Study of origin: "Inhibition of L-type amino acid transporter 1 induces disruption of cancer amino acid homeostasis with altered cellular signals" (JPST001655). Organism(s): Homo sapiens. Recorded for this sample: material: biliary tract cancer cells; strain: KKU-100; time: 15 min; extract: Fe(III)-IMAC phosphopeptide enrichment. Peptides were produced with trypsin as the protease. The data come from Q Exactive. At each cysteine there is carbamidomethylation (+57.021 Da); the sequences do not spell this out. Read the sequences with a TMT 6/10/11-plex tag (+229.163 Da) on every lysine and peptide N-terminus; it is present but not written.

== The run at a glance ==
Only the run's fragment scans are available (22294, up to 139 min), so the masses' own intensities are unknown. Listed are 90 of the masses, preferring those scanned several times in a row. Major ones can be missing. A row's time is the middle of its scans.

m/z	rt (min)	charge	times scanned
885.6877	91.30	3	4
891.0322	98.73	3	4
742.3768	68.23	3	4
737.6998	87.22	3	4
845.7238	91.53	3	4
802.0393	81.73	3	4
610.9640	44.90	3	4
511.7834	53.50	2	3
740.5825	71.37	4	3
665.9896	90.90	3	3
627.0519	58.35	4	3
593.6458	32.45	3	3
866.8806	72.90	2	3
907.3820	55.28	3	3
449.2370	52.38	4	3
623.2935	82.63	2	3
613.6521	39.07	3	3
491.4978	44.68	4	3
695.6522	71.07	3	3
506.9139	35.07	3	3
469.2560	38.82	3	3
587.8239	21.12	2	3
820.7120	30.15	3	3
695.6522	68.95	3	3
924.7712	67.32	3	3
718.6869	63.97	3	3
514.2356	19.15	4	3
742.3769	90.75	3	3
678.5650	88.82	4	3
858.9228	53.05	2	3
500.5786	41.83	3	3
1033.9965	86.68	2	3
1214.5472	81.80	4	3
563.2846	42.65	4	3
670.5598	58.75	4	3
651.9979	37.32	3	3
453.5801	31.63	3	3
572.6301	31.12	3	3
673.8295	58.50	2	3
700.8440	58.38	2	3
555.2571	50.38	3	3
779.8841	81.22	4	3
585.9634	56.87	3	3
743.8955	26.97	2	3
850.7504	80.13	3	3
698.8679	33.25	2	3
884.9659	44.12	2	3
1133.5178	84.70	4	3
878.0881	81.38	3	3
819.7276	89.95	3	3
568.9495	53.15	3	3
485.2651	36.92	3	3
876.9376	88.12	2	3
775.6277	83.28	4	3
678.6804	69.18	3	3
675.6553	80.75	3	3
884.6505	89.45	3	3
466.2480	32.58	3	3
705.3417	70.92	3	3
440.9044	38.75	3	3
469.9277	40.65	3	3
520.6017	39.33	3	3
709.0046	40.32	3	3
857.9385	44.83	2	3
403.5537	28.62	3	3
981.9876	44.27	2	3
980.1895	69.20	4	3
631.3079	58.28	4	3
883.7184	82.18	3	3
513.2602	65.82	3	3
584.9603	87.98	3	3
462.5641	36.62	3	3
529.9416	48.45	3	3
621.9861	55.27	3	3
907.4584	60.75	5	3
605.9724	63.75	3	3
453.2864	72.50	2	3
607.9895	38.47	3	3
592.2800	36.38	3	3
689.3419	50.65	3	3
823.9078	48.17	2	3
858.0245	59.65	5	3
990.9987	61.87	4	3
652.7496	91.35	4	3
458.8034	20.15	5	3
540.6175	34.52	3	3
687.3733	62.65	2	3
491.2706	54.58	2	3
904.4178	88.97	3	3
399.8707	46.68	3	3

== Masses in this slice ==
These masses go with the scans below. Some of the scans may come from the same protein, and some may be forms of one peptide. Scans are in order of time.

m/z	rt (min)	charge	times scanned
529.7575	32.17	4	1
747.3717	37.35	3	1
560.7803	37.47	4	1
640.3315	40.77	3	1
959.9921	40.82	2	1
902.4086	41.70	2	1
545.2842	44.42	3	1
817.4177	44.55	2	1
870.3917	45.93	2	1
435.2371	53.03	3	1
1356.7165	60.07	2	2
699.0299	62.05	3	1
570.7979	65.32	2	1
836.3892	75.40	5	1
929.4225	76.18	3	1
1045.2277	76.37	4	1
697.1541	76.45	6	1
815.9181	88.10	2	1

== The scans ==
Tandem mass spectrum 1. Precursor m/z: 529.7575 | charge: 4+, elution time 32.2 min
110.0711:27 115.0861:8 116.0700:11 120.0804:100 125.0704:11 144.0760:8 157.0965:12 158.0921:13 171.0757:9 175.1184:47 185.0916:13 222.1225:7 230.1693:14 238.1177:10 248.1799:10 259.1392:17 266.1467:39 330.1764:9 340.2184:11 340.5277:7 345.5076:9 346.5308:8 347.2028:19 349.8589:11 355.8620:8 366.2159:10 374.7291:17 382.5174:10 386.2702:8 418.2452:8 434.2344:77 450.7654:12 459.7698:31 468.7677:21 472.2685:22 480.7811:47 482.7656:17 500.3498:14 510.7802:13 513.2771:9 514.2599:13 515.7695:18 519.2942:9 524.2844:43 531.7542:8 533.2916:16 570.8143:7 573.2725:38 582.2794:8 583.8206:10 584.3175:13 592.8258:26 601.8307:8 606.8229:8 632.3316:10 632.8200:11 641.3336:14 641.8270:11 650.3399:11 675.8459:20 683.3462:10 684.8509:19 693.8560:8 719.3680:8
Best candidate: RRHS[Phospho]SETFSSTPSATR 90% / RRHSS[Phospho]ETFSSTPSATR 5%
These differ only in where the modification sits.
From: Insulin receptor substrate 1 (IRS1, P35568)
Identified fragments (first sequence):
175.1184 → y(1) +R
347.2028 → y(3) +AT
434.2344 → y(4) +S
266.1467 → y(5)^2 +P
632.3316 → y(6) +T
719.3680 → y(7) +S
386.2702 → b(1) +R
340.2184 → b(3)^2 +RH
531.7542 → b(6)^2 +S[Phospho]SE
582.2794 → b(7)^2 +T
158.0921 → y(1)-NH3
259.1392 → y(2)-NH3
330.1764 → y(3)-NH3
513.2771 → y(5)-H2O
514.2599 → y(5)-NH3
374.7291 → b(4)-H3PO4^2
418.2452 → b(5)-H3PO4^2
482.7656 → b(6)-H3PO4^2
533.2916 → b(7)-H3PO4^2
573.2725 → b(7)-H2O^2
606.8229 → b(8)-H3PO4^2
650.3399 → b(9)-H3PO4^2
693.8560 → b(10)-H3PO4^2
157.0965 → internal-PS-CO
185.0916 → internal-PS
110.0711 → H immonium
120.0804 → F immonium
230.1693 → cleaved tag

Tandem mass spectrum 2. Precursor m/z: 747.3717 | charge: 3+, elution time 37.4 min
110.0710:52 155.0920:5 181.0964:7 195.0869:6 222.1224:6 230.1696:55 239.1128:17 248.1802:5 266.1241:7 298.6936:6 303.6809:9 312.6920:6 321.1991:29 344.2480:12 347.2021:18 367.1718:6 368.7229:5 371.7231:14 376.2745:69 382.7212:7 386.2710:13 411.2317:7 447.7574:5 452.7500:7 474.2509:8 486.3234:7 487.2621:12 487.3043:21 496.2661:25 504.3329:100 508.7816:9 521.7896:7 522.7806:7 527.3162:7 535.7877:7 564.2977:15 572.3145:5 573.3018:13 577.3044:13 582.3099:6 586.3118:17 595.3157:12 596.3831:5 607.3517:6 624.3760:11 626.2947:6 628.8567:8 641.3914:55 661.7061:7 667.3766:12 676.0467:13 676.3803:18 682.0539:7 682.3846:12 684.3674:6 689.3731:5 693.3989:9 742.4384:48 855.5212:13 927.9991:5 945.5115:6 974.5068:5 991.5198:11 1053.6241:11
Best candidate: RTHS[Phospho]AGTS[Phospho]PTITHQK 70% / RTHS[Phospho]AGT[Phospho]SPTITHQK 25%
These differ only in where the modification sits.
From: Insulin receptor substrate 1 (IRS1, P35568)
Identified fragments (first sequence):
376.2745 → y(1) +K
504.3329 → y(2) +Q
641.3914 → y(3) +H
321.1991 → y(3)^2
742.4384 → y(4) +T
371.7231 → y(4)^2
855.5212 → y(5) +I
1053.6241 → y(7) +PT
527.3162 → y(7)^2
386.2710 → b(1) +R
624.3760 → b(3) +TH
312.6920 → b(3)^2
486.3234 → y(2)-H2O
487.3043 → y(2)-NH3
676.3803 → y(11)-H3PO4^2
607.3517 → b(3)-NH3
693.3989 → b(4)-H3PO4
347.2021 → b(4)-H3PO4^2
382.7212 → b(5)-H3PO4^2
411.2317 → b(6)-H3PO4^2
596.3831 → a(3)
239.1128 → internal-TH
266.1241 → internal-HQ
367.1718 → internal-THQ
110.0710 → H immonium
230.1696 → cleaved tag

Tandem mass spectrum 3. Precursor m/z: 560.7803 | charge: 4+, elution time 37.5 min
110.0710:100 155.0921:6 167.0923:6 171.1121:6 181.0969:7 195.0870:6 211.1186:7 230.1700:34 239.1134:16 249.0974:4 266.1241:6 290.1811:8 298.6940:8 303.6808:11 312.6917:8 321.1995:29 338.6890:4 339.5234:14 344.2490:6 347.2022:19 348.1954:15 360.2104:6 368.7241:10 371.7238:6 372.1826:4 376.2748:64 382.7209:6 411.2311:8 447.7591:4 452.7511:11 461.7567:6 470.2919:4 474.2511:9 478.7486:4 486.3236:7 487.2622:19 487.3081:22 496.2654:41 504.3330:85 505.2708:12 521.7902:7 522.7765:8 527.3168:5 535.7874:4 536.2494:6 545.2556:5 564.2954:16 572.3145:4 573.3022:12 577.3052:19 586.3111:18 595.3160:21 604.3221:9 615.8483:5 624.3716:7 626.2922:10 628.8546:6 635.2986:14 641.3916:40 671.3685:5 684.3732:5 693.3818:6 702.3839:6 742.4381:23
Best candidate: RTHS[Phospho]AGTS[Phospho]PTITHQK 90%
From: Insulin receptor substrate 1 (IRS1, P35568)
Identified fragments:
376.2748 → y(1) +K
504.3330 → y(2) +Q
641.3916 → y(3) +H
321.1995 → y(3)^2
742.4381 → y(4) +T
371.7238 → y(4)^2
527.3168 → y(7)^2 +PTI
624.3716 → b(3) +RTH
312.6917 → b(3)^2
486.3236 → y(2)-H2O
487.3081 → y(2)-NH3
470.2919 → b(2)-NH3
347.2022 → b(4)-H3PO4^2
382.7209 → b(5)-H3PO4^2
411.2311 → b(6)-H3PO4^2
461.7567 → b(7)-H3PO4^2
545.2556 → b(8)-H3PO4^2
211.1186 → internal-TH-CO
239.1134 → internal-TH
266.1241 → internal-HQ
110.0710 → H immonium
230.1700 → cleaved tag

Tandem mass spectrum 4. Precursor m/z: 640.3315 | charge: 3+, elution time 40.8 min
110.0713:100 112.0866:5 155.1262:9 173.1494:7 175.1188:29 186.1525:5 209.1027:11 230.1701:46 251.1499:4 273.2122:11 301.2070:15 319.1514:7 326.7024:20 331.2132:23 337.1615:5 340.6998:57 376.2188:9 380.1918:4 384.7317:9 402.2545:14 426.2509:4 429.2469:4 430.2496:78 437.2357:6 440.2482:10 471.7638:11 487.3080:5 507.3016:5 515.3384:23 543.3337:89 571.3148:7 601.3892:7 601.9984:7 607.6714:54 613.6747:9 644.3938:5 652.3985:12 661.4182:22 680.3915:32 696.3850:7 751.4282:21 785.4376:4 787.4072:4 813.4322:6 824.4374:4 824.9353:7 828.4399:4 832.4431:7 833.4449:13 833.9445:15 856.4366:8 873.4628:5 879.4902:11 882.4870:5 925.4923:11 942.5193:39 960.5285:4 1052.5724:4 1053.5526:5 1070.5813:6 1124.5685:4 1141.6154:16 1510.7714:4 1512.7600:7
Best candidate: AEIHAQPS[Phospho]DKER 99%
From: Isoform Alpha-6X1A of Integrin alpha-6 (ITGA6, P23229-2) (or a close relative)
Identified fragments:
175.1188 → y(1) +R
661.4182 → y(3) +KE
331.2132 → y(3)^2
301.2070 → b(1) +A
430.2496 → b(2) +E
543.3337 → b(3) +I
680.3915 → b(4) +H
340.6998 → b(4)^2
751.4282 → b(5) +A
376.2188 → b(5)^2
879.4902 → b(6) +Q
440.2482 → b(6)^2
644.3938 → y(3)-NH3
942.5193 → y(6)-H3PO4
471.7638 → y(6)-H3PO4^2
1070.5813 → y(7)-H3PO4
1141.6154 → y(8)-H3PO4
571.3148 → y(8)-H3PO4^2
696.3850 → y(10)-H3PO4^2
273.2122 → a(1)
402.2545 → a(2)
515.3384 → a(3)
652.3985 → a(4)
607.6714 → parent-H3PO4^3
209.1027 → internal-HA
251.1499 → internal-IH
337.1615 → internal-HAQ
380.1918 → internal-EIH
487.3080 → internal-KE
110.0713 → H immonium
112.0866 → R-NH3 immonium
230.1701 → cleaved tag

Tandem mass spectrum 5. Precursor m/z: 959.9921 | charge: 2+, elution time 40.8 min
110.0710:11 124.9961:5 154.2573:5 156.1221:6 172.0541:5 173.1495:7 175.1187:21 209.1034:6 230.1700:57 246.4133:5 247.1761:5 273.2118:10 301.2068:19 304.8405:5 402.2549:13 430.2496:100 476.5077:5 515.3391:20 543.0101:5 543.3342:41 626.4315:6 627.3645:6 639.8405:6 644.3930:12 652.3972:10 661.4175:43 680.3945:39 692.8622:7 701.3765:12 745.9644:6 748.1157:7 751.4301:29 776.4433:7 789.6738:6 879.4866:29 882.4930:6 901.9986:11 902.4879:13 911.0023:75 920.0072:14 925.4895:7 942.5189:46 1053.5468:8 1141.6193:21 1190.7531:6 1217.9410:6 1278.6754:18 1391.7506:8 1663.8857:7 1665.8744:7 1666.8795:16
Same neutral mass as scan 4, at another charge and at about the same time. Shared peaks include scan 4's b(1), b(2), b(3), b(4), b(5), b(6), y(1) and y(3).
Best candidate: AEIHAQPS[Phospho]DKER 99%
From: Isoform Alpha-6X1A of Integrin alpha-6 (ITGA6, P23229-2) (or a close relative)
Identified fragments:
175.1187 → y(1) +R
661.4175 → y(3) +KE
776.4433 → y(4) +D
301.2068 → b(1) +A
430.2496 → b(2) +E
543.3342 → b(3) +I
680.3945 → b(4) +H
751.4301 → b(5) +A
879.4866 → b(6) +Q
644.3930 → y(3)-NH3
942.5189 → y(6)-H3PO4
1141.6193 → y(8)-H3PO4
1278.6754 → y(9)-H3PO4
639.8405 → y(9)-H3PO4^2
1391.7506 → y(10)-H3PO4
273.2118 → a(1)
402.2549 → a(2)
515.3391 → a(3)
652.3972 → a(4)
911.0023 → parent-H3PO4^2
209.1034 → internal-HA
110.0710 → H immonium
230.1700 → cleaved tag

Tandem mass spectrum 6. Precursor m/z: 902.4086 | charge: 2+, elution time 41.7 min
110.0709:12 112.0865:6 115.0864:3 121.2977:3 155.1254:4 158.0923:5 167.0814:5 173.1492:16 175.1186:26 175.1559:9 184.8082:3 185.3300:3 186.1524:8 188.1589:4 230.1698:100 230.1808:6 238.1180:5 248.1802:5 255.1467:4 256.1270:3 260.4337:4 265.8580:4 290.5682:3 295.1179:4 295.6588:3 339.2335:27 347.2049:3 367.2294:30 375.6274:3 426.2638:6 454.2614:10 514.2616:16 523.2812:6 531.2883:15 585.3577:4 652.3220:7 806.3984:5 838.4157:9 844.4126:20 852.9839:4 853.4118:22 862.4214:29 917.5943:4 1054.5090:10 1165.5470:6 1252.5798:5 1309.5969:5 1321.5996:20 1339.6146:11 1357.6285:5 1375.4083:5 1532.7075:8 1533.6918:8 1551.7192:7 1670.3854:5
Best candidate: HSS[Phospho]ETFSSTPSATR 95%
From: Insulin receptor substrate 1 (IRS1, P35568)
Identified fragments:
175.1186 → y(1) +R
347.2049 → y(3) +AT
531.2883 → y(5) +PS
806.3984 → y(8) +SST
1054.5090 → y(10) +TF
367.2294 → b(1) +H
454.2614 → b(2) +S
158.0923 → y(1)-NH3
514.2616 → y(5)-NH3
1165.5470 → y(11)-H2O
1252.5798 → y(12)-H3PO4
1339.6146 → y(13)-H3PO4
523.2812 → b(3)-H3PO4
652.3220 → b(4)-H3PO4
339.2335 → a(1)
426.2638 → a(2)
853.4118 → parent-H3PO4^2
238.1180 → internal-PSA-H2O
256.1270 → internal-PSA
110.0709 → H immonium
112.0865 → R-NH3 immonium
230.1698 → cleaved tag

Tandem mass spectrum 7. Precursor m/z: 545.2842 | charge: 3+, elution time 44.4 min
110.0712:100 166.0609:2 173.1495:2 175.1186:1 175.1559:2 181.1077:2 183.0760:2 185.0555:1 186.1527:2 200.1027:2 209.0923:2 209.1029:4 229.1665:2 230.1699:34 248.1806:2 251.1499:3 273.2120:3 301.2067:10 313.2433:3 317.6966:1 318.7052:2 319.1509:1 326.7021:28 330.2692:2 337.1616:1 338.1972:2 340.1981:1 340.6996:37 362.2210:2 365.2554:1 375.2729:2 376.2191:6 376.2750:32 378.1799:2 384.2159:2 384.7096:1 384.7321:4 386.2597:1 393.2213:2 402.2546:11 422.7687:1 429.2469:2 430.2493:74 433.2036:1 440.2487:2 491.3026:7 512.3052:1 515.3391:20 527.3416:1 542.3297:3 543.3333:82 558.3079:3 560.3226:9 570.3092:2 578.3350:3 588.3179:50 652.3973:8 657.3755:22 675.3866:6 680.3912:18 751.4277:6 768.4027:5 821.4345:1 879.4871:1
Compared with scan 5, this peptide measures about 285.14 Da lighter. Recurring here: that scan's b(1), b(2), b(3), b(4), b(5) and b(6). Shifted by that mass: scan 5's y(3) to 376.2750 (y(1) here), y(4) to 491.3026 (y(2) here).
Best candidate: AEIHAQPS[Phospho]DK 99%
From: Isoform Alpha-6X1A of Integrin alpha-6 (ITGA6, P23229-2) (or a close relative)
Identified fragments:
376.2750 → y(1) +K
491.3026 → y(2) +D
378.1799 → y(4)^2 +PS[Phospho]
301.2067 → b(1) +A
430.2493 → b(2) +E
543.3333 → b(3) +I
680.3912 → b(4) +H
340.6996 → b(4)^2
751.4277 → b(5) +A
376.2191 → b(5)^2
879.4871 → b(6) +Q
440.2487 → b(6)^2
560.3226 → y(3)-H3PO4
657.3755 → y(4)-H3PO4
393.2213 → y(5)-H3PO4^2
433.2036 → y(5)-H2O^2
273.2120 → a(1)
402.2546 → a(2)
515.3391 → a(3)
652.3973 → a(4)
181.1077 → internal-HA-CO
200.1027 → internal-AQ
209.1029 → internal-HA
251.1499 → internal-IH
337.1616 → internal-HAQ
110.0712 → H immonium
230.1699 → cleaved tag

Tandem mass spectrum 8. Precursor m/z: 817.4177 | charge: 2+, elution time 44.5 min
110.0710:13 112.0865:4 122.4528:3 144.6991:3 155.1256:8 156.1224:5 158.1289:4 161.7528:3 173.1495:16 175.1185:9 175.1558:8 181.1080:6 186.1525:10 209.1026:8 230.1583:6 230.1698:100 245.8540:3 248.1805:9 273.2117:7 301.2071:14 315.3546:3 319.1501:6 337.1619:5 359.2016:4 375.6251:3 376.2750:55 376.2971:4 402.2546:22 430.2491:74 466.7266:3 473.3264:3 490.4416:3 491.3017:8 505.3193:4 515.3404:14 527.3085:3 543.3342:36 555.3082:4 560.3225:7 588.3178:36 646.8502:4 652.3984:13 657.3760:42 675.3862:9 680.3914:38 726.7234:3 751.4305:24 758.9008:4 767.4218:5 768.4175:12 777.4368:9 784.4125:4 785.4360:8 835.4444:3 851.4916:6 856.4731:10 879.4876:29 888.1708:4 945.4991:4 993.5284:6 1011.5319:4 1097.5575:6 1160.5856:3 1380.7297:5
The same neutral mass as scan 7, in a different charge state and at about the same time. Shared peaks include scan 7's b(1), b(2), b(3), b(4), b(5), b(6), y(1) and y(2).
Best candidate: AEIHAQPS[Phospho]DK 99%
From: Isoform Alpha-6X1A of Integrin alpha-6 (ITGA6, P23229-2) (or a close relative)
Identified fragments:
376.2750 → y(1) +K
491.3017 → y(2) +D
301.2071 → b(1) +A
430.2491 → b(2) +E
543.3342 → b(3) +I
680.3914 → b(4) +H
751.4305 → b(5) +A
879.4876 → b(6) +Q
560.3225 → y(3)-H3PO4
657.3760 → y(4)-H3PO4
785.4360 → y(5)-H3PO4
856.4731 → y(6)-H3PO4
993.5284 → y(7)-H3PO4
1160.5856 → b(9)-H3PO4
273.2117 → a(1)
402.2546 → a(2)
515.3404 → a(3)
652.3984 → a(4)
851.4916 → a(6)
181.1080 → internal-HA-CO
209.1026 → internal-HA
337.1619 → internal-HAQ
110.0710 → H immonium
230.1698 → cleaved tag

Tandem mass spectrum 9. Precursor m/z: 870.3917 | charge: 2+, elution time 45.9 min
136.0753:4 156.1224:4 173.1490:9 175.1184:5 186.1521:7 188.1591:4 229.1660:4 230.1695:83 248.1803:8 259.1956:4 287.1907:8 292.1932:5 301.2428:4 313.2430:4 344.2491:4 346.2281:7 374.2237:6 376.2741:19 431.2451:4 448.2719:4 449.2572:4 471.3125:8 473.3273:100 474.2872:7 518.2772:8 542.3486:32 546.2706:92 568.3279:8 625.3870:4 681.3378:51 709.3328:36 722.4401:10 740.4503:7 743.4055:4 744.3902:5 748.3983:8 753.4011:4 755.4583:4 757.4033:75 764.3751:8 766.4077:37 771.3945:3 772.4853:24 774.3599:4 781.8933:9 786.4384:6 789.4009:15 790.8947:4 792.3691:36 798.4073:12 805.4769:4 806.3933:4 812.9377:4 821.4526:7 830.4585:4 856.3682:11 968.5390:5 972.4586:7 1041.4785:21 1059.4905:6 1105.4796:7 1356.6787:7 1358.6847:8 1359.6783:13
Best candidate: GSGDYM[Oxidation]PM[Oxidation]S[Phospho]PK 99%
From: Insulin receptor substrate 1 (IRS1, P35568)
Identified fragments:
376.2741 → y(1) +K
473.3273 → y(2) +P
287.1907 → b(1) +G
374.2237 → b(2) +S
431.2451 → b(3) +G
546.2706 → b(4) +D
709.3328 → b(5) +Y
856.3682 → b(6) +M[Oxidation]
542.3486 → y(3)-H3PO4
786.4384 → y(5)-H3PO4
792.3691 → b(6)-CH4SO
259.1956 → a(1)
346.2281 → a(2)
518.2772 → a(4)
681.3378 → a(5)
136.0753 → Y immonium
230.1695 → cleaved tag

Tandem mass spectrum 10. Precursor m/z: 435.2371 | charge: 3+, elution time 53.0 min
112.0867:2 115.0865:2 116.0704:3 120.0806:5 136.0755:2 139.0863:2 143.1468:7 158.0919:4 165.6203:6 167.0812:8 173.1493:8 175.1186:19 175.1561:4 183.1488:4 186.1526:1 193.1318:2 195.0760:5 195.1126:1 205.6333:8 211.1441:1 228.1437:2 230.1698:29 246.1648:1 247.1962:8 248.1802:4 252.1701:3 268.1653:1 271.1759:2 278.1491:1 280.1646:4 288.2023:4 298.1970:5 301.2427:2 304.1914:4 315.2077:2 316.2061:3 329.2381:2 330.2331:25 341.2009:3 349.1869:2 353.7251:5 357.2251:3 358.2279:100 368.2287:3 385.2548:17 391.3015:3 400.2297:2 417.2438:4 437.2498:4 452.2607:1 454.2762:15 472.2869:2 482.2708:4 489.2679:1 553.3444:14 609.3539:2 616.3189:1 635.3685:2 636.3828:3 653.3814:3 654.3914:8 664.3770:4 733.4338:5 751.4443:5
Best candidate: QPPTVS[Phospho]PIR 99%
From: 28S rRNA (cytosine(4447)-C(5))-methyltransferase (NOP2, P46087)
Identified fragments:
175.1186 → y(1) +R
288.2023 → y(2) +I
385.2548 → y(3) +P
193.1318 → y(3)^2
358.2279 → b(1) +Q
653.3814 → b(4) +PPT
158.0919 → y(1)-NH3
271.1759 → y(2)-NH3
368.2287 → y(3)-NH3
454.2762 → y(4)-H3PO4
553.3444 → y(5)-H3PO4
654.3914 → y(6)-H3PO4
751.4443 → y(7)-H3PO4
635.3685 → b(4)-H2O
330.2331 → a(1)
183.1488 → internal-PI-CO
195.1126 → internal-PP
211.1441 → internal-PI
112.0867 → R-NH3 immonium
230.1698 → cleaved tag

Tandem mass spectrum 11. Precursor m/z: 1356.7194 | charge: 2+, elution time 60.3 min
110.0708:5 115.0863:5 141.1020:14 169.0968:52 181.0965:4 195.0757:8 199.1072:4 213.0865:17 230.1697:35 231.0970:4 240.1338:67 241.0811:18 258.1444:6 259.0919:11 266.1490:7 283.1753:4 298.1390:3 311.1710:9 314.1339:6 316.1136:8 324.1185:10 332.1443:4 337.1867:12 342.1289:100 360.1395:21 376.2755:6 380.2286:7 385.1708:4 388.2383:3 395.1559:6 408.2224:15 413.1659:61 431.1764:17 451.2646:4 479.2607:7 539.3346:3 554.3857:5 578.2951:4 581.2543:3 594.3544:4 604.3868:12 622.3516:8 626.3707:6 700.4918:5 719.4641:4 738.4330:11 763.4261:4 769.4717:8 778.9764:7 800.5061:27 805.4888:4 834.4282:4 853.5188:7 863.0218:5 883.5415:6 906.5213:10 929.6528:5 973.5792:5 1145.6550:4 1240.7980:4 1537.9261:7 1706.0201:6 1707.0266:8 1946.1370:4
Best candidate: no confident match

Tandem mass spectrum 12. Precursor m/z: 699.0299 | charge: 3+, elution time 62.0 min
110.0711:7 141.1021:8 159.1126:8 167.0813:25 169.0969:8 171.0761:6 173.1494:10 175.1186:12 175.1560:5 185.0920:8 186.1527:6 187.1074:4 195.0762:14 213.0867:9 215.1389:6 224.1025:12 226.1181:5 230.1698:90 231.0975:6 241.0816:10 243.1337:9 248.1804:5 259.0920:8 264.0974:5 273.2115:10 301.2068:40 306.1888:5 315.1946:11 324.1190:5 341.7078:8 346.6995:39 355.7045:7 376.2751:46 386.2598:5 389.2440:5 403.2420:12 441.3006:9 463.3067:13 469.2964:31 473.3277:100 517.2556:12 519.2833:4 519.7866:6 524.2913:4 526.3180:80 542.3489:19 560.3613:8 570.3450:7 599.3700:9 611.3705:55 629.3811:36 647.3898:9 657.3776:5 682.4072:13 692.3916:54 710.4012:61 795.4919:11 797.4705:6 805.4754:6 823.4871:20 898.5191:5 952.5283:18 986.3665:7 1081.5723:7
Best candidate: APAGPSLEETSVSS[Phospho]PK 55% / APAGPSLEETSVS[Phospho]SPK 25% / APAGPSLEETS[Phospho]VSSPK 10% / APAGPSLEET[Phospho]SVSSPK 5%
These differ only in where the modification sits.
From: HEAT repeat-containing protein 6 (HEATR6, Q6AI08)
Identified fragments (first sequence):
376.2751 → y(1) +K
473.3277 → y(2) +P
301.2068 → b(1) +A
469.2964 → b(3) +PA
526.3180 → b(4) +G
710.4012 → b(6) +PS
823.4871 → b(7) +L
952.5283 → b(8) +E
1081.5723 → b(9) +E
542.3489 → y(3)-H3PO4
629.3811 → y(4)-H3PO4
315.1946 → y(4)-H3PO4^2
692.3916 → b(6)-H2O
805.4754 → b(7)-H2O
273.2115 → a(1)
441.3006 → a(3)
682.4072 → a(6)
795.4919 → a(7)
141.1021 → internal-PA-CO
159.1126 → internal-SV-CO
167.0813 → internal-PS-H2O
169.0969 → internal-PA
185.0920 → internal-PS
187.1074 → internal-SV
213.0867 → internal-ET-H2O
215.1389 → internal-LE-CO
226.1181 → internal-PAG
231.0975 → internal-ET
241.0816 → internal-EE-H2O
243.1337 → internal-LE
259.0920 → internal-EE
230.1698 → cleaved tag

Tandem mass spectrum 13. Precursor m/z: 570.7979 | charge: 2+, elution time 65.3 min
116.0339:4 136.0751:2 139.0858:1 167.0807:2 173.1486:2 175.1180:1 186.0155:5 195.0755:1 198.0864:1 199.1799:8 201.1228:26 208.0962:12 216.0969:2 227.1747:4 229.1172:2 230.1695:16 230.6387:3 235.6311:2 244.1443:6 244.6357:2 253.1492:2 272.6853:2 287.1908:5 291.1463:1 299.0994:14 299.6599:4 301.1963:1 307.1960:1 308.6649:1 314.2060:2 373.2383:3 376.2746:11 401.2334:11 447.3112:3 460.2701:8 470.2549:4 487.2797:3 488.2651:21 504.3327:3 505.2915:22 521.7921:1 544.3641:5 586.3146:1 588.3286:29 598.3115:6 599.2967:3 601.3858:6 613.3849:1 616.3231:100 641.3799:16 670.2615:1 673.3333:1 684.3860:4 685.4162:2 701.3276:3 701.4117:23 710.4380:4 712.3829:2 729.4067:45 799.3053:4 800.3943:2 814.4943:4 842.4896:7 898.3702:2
Best candidate: GNSQLLLS[Phospho] 99%
From: 28S rRNA (cytosine(4447)-C(5))-methyltransferase (NOP2, P46087)
Identified fragments:
186.0155 → y(1) +S[Phospho]
299.0994 → y(2) +L
287.1908 → b(1) +G
401.2334 → b(2) +N
488.2651 → b(3) +S
616.3231 → b(4) +Q
729.4067 → b(5) +L
842.4896 → b(6) +L
201.1228 → y(2)-H3PO4
314.2060 → y(3)-H3PO4
470.2549 → b(3)-H2O
598.3115 → b(4)-H2O
599.2967 → b(4)-NH3
712.3829 → b(5)-NH3
373.2383 → a(2)
460.2701 → a(3)
588.3286 → a(4)
701.4117 → a(5)
814.4943 → a(6)
198.0864 → internal-SQ-H2O
199.1799 → internal-LL-CO
216.0969 → internal-SQ
227.1747 → internal-LL
230.1695 → cleaved tag

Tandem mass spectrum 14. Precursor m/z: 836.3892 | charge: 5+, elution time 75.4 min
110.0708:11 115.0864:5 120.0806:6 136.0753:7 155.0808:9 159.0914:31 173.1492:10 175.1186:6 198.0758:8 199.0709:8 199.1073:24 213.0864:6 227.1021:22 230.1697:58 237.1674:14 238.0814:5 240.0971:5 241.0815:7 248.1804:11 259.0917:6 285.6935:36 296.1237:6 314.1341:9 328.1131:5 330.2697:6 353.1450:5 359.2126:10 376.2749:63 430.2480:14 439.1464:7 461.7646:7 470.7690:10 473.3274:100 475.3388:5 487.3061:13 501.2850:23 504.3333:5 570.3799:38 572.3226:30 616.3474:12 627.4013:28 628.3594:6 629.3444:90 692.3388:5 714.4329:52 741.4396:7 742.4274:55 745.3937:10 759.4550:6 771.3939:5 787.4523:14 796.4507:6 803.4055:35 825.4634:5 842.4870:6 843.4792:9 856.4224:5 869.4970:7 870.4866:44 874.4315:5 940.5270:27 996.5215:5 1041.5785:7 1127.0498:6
Best candidate: EAAAGIQWS[Phospho]EEET[Phospho]EDEEEEKEVTPESGPPK 45% / EAAAGIQWS[Phospho]EEETEDEEEEKEVT[Phospho]PESGPPK 40% / EAAAGIQWSEEET[Phospho]EDEEEEKEVT[Phospho]PESGPPK 5%
These differ only in where the modification sits.
From: 28S rRNA (cytosine(4447)-C(5))-methyltransferase (NOP2, P46087)
Identified fragments (first sequence):
376.2749 → y(1) +K
473.3274 → y(2) +P
237.1674 → y(2)^2
570.3799 → y(3) +P
285.6935 → y(3)^2
627.4013 → y(4) +G
714.4329 → y(5) +S
843.4792 → y(6) +E
940.5270 → y(7) +P
470.7690 → y(7)^2
1041.5785 → y(8) +T
359.2126 → b(1) +E
430.2480 → b(2) +A
501.2850 → b(3) +A
572.3226 → b(4) +A
629.3444 → b(5) +G
742.4274 → b(6) +I
870.4866 → b(7) +Q
825.4634 → y(6)-H2O
461.7646 → y(7)-H2O^2
869.4970 → y(12)-H2O^2
842.4870 → a(7)
155.0808 → internal-GP
199.1073 → internal-TP
227.1021 → internal-PE
241.0815 → internal-EE-H2O
259.0917 → internal-EE
296.1237 → internal-PES-H2O
314.1341 → internal-PES
487.3061 → internal-EK
616.3474 → internal-EEK
745.3937 → internal-EEEK
159.0914 → W immonium
230.1697 → cleaved tag

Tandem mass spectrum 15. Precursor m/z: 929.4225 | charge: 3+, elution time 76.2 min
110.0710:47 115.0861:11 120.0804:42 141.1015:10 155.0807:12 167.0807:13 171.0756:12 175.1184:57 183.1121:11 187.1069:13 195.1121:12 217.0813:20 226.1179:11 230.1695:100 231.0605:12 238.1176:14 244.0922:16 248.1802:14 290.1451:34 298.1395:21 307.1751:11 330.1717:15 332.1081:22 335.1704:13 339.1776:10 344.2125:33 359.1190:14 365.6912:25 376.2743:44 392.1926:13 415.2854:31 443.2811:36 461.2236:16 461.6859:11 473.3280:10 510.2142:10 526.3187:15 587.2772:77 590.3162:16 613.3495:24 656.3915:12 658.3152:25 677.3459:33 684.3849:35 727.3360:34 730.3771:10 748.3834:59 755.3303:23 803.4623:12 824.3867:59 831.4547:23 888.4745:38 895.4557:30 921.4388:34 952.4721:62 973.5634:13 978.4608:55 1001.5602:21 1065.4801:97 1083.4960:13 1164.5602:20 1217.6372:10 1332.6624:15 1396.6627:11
Best candidate: NVM[Oxidation]SAFGLTDDQVSGPPS[Phospho]APAEDR 99%
From: Protein TFG (TFG, Q92734)
Identified fragments:
175.1184 → y(1) +R
290.1451 → y(2) +D
587.2772 → y(5) +PAE
658.3152 → y(6) +A
461.6859 → y(8)^2 +PS[Phospho]
510.2142 → y(9)^2 +P
344.2125 → b(1) +N
443.2811 → b(2) +V
590.3162 → b(3) +M[Oxidation]
677.3459 → b(4) +S
748.3834 → b(5) +A
895.4557 → b(6) +F
952.4721 → b(7) +G
1396.6627 → b(11)
727.3360 → y(7)-H3PO4
824.3867 → y(8)-H3PO4
921.4388 → y(9)-H3PO4
461.2236 → y(9)-H3PO4^2
978.4608 → y(10)-H3PO4
1164.5602 → y(12)-H3PO4
526.3187 → b(3)-CH4SO
613.3495 → b(4)-CH4SO
684.3849 → b(5)-CH4SO
730.3771 → b(5)-H2O
831.4547 → b(6)-CH4SO
888.4745 → b(7)-CH4SO
1001.5602 → b(8)-CH4SO
1217.6372 → b(10)-CH4SO
1332.6624 → b(11)-CH4SO
415.2854 → a(2)
155.0807 → internal-GP
187.1069 → internal-VS
195.1121 → internal-PP
217.0813 → internal-TD
231.0605 → internal-DD
244.0922 → internal-DQ
298.1395 → internal-PAE
332.1081 → internal-TDD
359.1190 → internal-DDQ
120.0804 → F immonium
230.1695 → cleaved tag

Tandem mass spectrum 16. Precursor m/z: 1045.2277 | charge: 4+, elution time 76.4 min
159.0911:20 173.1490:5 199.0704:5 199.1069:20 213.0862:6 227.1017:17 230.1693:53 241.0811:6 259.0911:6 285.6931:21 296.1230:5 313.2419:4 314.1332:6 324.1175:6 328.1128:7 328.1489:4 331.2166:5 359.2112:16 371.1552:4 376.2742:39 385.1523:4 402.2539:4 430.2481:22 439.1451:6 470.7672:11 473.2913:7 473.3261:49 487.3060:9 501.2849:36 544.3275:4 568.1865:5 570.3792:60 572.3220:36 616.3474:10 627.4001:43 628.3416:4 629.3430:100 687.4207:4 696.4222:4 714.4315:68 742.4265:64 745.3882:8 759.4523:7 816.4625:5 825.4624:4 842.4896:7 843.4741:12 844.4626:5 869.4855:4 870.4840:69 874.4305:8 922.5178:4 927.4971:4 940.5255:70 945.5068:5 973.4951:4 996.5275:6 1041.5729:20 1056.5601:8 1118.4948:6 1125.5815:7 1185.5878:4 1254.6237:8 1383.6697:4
Best candidate: EAAAGIQWS[Phospho]EEET[Phospho]EDEEEEKEVTPESGPPK 75% / EAAAGIQWS[Phospho]EEETEDEEEEKEVT[Phospho]PESGPPK 15%
These differ only in where the modification sits.
From: 28S rRNA (cytosine(4447)-C(5))-methyltransferase (NOP2, P46087)
Identified fragments (first sequence):
376.2742 → y(1) +K
473.3261 → y(2) +P
570.3792 → y(3) +P
285.6931 → y(3)^2
627.4001 → y(4) +G
714.4315 → y(5) +S
843.4741 → y(6) +E
940.5255 → y(7) +P
470.7672 → y(7)^2
1041.5729 → y(8) +T
359.2112 → b(1) +E
430.2481 → b(2) +A
501.2849 → b(3) +A
572.3220 → b(4) +A
629.3430 → b(5) +G
742.4265 → b(6) +I
870.4840 → b(7) +Q
1056.5601 → b(8) +W
696.4222 → y(5)-H2O
825.4624 → y(6)-H2O
922.5178 → y(7)-H2O
869.4855 → y(12)-H2O^2
1185.5878 → y(17)-NH3^2
1125.5815 → b(9)-H3PO4
1254.6237 → b(10)-H3PO4
1383.6697 → b(11)-H3PO4
331.2166 → a(1)
402.2539 → a(2)
473.2913 → a(3)
544.3275 → a(4)
842.4896 → a(7)
199.1069 → internal-TP
227.1017 → internal-PE
241.0811 → internal-EE-H2O
259.0911 → internal-EE
296.1230 → internal-PES-H2O
314.1332 → internal-PES
328.1489 → internal-TPE
371.1552 → internal-PESG
487.3060 → internal-EK
616.3474 → internal-EEK
687.4207 → internal-KEVT
745.3882 → internal-EEEK
159.0911 → W immonium
230.1693 → cleaved tag

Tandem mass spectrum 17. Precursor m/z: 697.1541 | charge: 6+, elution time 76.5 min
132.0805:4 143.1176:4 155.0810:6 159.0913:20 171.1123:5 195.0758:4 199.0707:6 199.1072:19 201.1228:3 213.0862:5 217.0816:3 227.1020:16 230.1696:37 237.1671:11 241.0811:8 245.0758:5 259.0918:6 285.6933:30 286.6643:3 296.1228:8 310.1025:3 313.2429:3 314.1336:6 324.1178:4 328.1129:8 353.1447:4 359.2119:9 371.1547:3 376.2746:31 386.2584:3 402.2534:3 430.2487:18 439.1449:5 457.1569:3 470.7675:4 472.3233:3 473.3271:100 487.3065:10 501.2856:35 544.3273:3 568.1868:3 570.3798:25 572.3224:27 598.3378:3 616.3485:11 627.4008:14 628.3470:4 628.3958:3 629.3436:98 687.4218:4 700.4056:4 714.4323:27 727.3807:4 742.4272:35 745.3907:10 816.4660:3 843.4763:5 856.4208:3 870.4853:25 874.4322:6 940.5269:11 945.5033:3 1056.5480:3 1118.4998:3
Best candidate: EAAAGIQWS[Phospho]EEETEDEEEEKEVT[Phospho]PESGPPK 55% / EAAAGIQWSEEET[Phospho]EDEEEEKEVT[Phospho]PESGPPK 30% / EAAAGIQWS[Phospho]EEET[Phospho]EDEEEEKEVTPESGPPK 10%
These differ only in where the modification sits.
From: 28S rRNA (cytosine(4447)-C(5))-methyltransferase (NOP2, P46087)
Identified fragments (first sequence):
376.2746 → y(1) +K
473.3271 → y(2) +P
237.1671 → y(2)^2
570.3798 → y(3) +P
285.6933 → y(3)^2
627.4008 → y(4) +G
714.4323 → y(5) +S
843.4763 → y(6) +E
940.5269 → y(7) +P
470.7675 → y(7)^2
359.2119 → b(1) +E
430.2487 → b(2) +A
501.2856 → b(3) +A
572.3224 → b(4) +A
629.3436 → b(5) +G
742.4272 → b(6) +I
870.4853 → b(7) +Q
402.2534 → a(2)
544.3273 → a(4)
143.1176 → internal-GI-CO
155.0810 → internal-GP
171.1123 → internal-GI
199.0707 → internal-ES-H2O
199.1072 → internal-PE-CO
217.0816 → internal-ES
227.1020 → internal-PE
241.0811 → internal-EE-H2O
245.0758 → internal-ED
259.0918 → internal-EE
296.1228 → internal-PES-H2O
314.1336 → internal-PES
371.1547 → internal-PESG
487.3065 → internal-EK
598.3378 → internal-EEK-H2O
616.3485 → internal-EEK
745.3907 → internal-EEEK
159.0913 → W immonium
230.1696 → cleaved tag

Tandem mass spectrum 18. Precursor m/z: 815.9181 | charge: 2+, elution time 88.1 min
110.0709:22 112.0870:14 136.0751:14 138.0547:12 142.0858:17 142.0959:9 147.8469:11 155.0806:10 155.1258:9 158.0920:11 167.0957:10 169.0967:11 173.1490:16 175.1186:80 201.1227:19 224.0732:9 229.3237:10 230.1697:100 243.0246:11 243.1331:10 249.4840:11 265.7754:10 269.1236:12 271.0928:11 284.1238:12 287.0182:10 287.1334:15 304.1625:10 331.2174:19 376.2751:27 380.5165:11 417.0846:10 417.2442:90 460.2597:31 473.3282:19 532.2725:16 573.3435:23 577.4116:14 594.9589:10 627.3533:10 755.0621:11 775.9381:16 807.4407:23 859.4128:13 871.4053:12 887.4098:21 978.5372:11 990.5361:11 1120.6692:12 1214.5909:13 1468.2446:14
Best candidate: TELY[Phospho]AVIDIER 99%
From: Fibroblast growth factor receptor substrate 2 (FRS2, Q8WU20)
Identified fragments:
175.1186 → y(1) +R
304.1625 → y(2) +E
417.2442 → y(3) +I
532.2725 → y(4) +D
331.2174 → b(1) +T
460.2597 → b(2) +E
573.3435 → b(3) +L
887.4098 → b(5) +Y[Phospho]A
1214.5909 → b(8) +VID
158.0920 → y(1)-NH3
287.1334 → y(2)-NH3
859.4128 → a(5)
112.0870 → R-NH3 immonium
136.0751 → Y immonium
230.1697 → cleaved tag

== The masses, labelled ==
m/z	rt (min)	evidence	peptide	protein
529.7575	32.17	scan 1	RRHS[Phospho]SETFSSTPSATR (site uncertain)	IRS1
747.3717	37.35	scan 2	RTHS[Phospho]AGTS[Phospho]PTITHQK (site uncertain)	IRS1
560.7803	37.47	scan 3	RTHS[Phospho]AGTS[Phospho]PTITHQK	IRS1
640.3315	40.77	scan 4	AEIHAQPS[Phospho]DKER	ITGA6 (or a close relative)
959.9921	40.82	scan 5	AEIHAQPS[Phospho]DKER	ITGA6 (or a close relative)
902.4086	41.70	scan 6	HSS[Phospho]ETFSSTPSATR	IRS1
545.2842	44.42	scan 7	AEIHAQPS[Phospho]DK	ITGA6 (or a close relative)
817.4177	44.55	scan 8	AEIHAQPS[Phospho]DK	ITGA6 (or a close relative)
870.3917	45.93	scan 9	GSGDYM[Oxidation]PM[Oxidation]S[Phospho]PK	IRS1
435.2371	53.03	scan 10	QPPTVS[Phospho]PIR	NOP2
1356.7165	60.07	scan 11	unassigned	-
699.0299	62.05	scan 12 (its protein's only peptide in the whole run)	APAGPSLEETSVSS[Phospho]PK (site uncertain)	HEATR6 (rests on one peptide)
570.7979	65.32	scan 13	GNSQLLLS[Phospho]	NOP2
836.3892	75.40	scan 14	EAAAGIQWS[Phospho]EEET[Phospho]EDEEEEKEVTPESGPPK (site uncertain)	NOP2
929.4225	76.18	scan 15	NVM[Oxidation]SAFGLTDDQVSGPPS[Phospho]APAEDR	TFG
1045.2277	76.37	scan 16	EAAAGIQWS[Phospho]EEET[Phospho]EDEEEEKEVTPESGPPK (site uncertain)	NOP2
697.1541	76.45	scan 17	EAAAGIQWS[Phospho]EEETEDEEEEKEVT[Phospho]PESGPPK (site uncertain)	NOP2
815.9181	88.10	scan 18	TELY[Phospho]AVIDIER	FRS2

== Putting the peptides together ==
- Scans 1, 2, 3, 6 and 9: 4 peptides of Insulin receptor substrate 1 (IRS1, P35568). These scans cover residues 524-538, 628-638 and 1097-1112 of its 1242 residues.
- Scans 4, 5, 7 and 8: 2 peptides of Isoform Alpha-6X1A of Integrin alpha-6 (ITGA6, P23229-2). These scans cover residues 1057-1068 of its 1073 residues. Each could also come from a close relative.
- Scans 10, 13, 14, 16 and 17: 3 peptides of 28S rRNA (cytosine(4447)-C(5))-methyltransferase (NOP2, P46087). These scans cover residues 173-202, 781-789 and 805-812 of its 812 residues.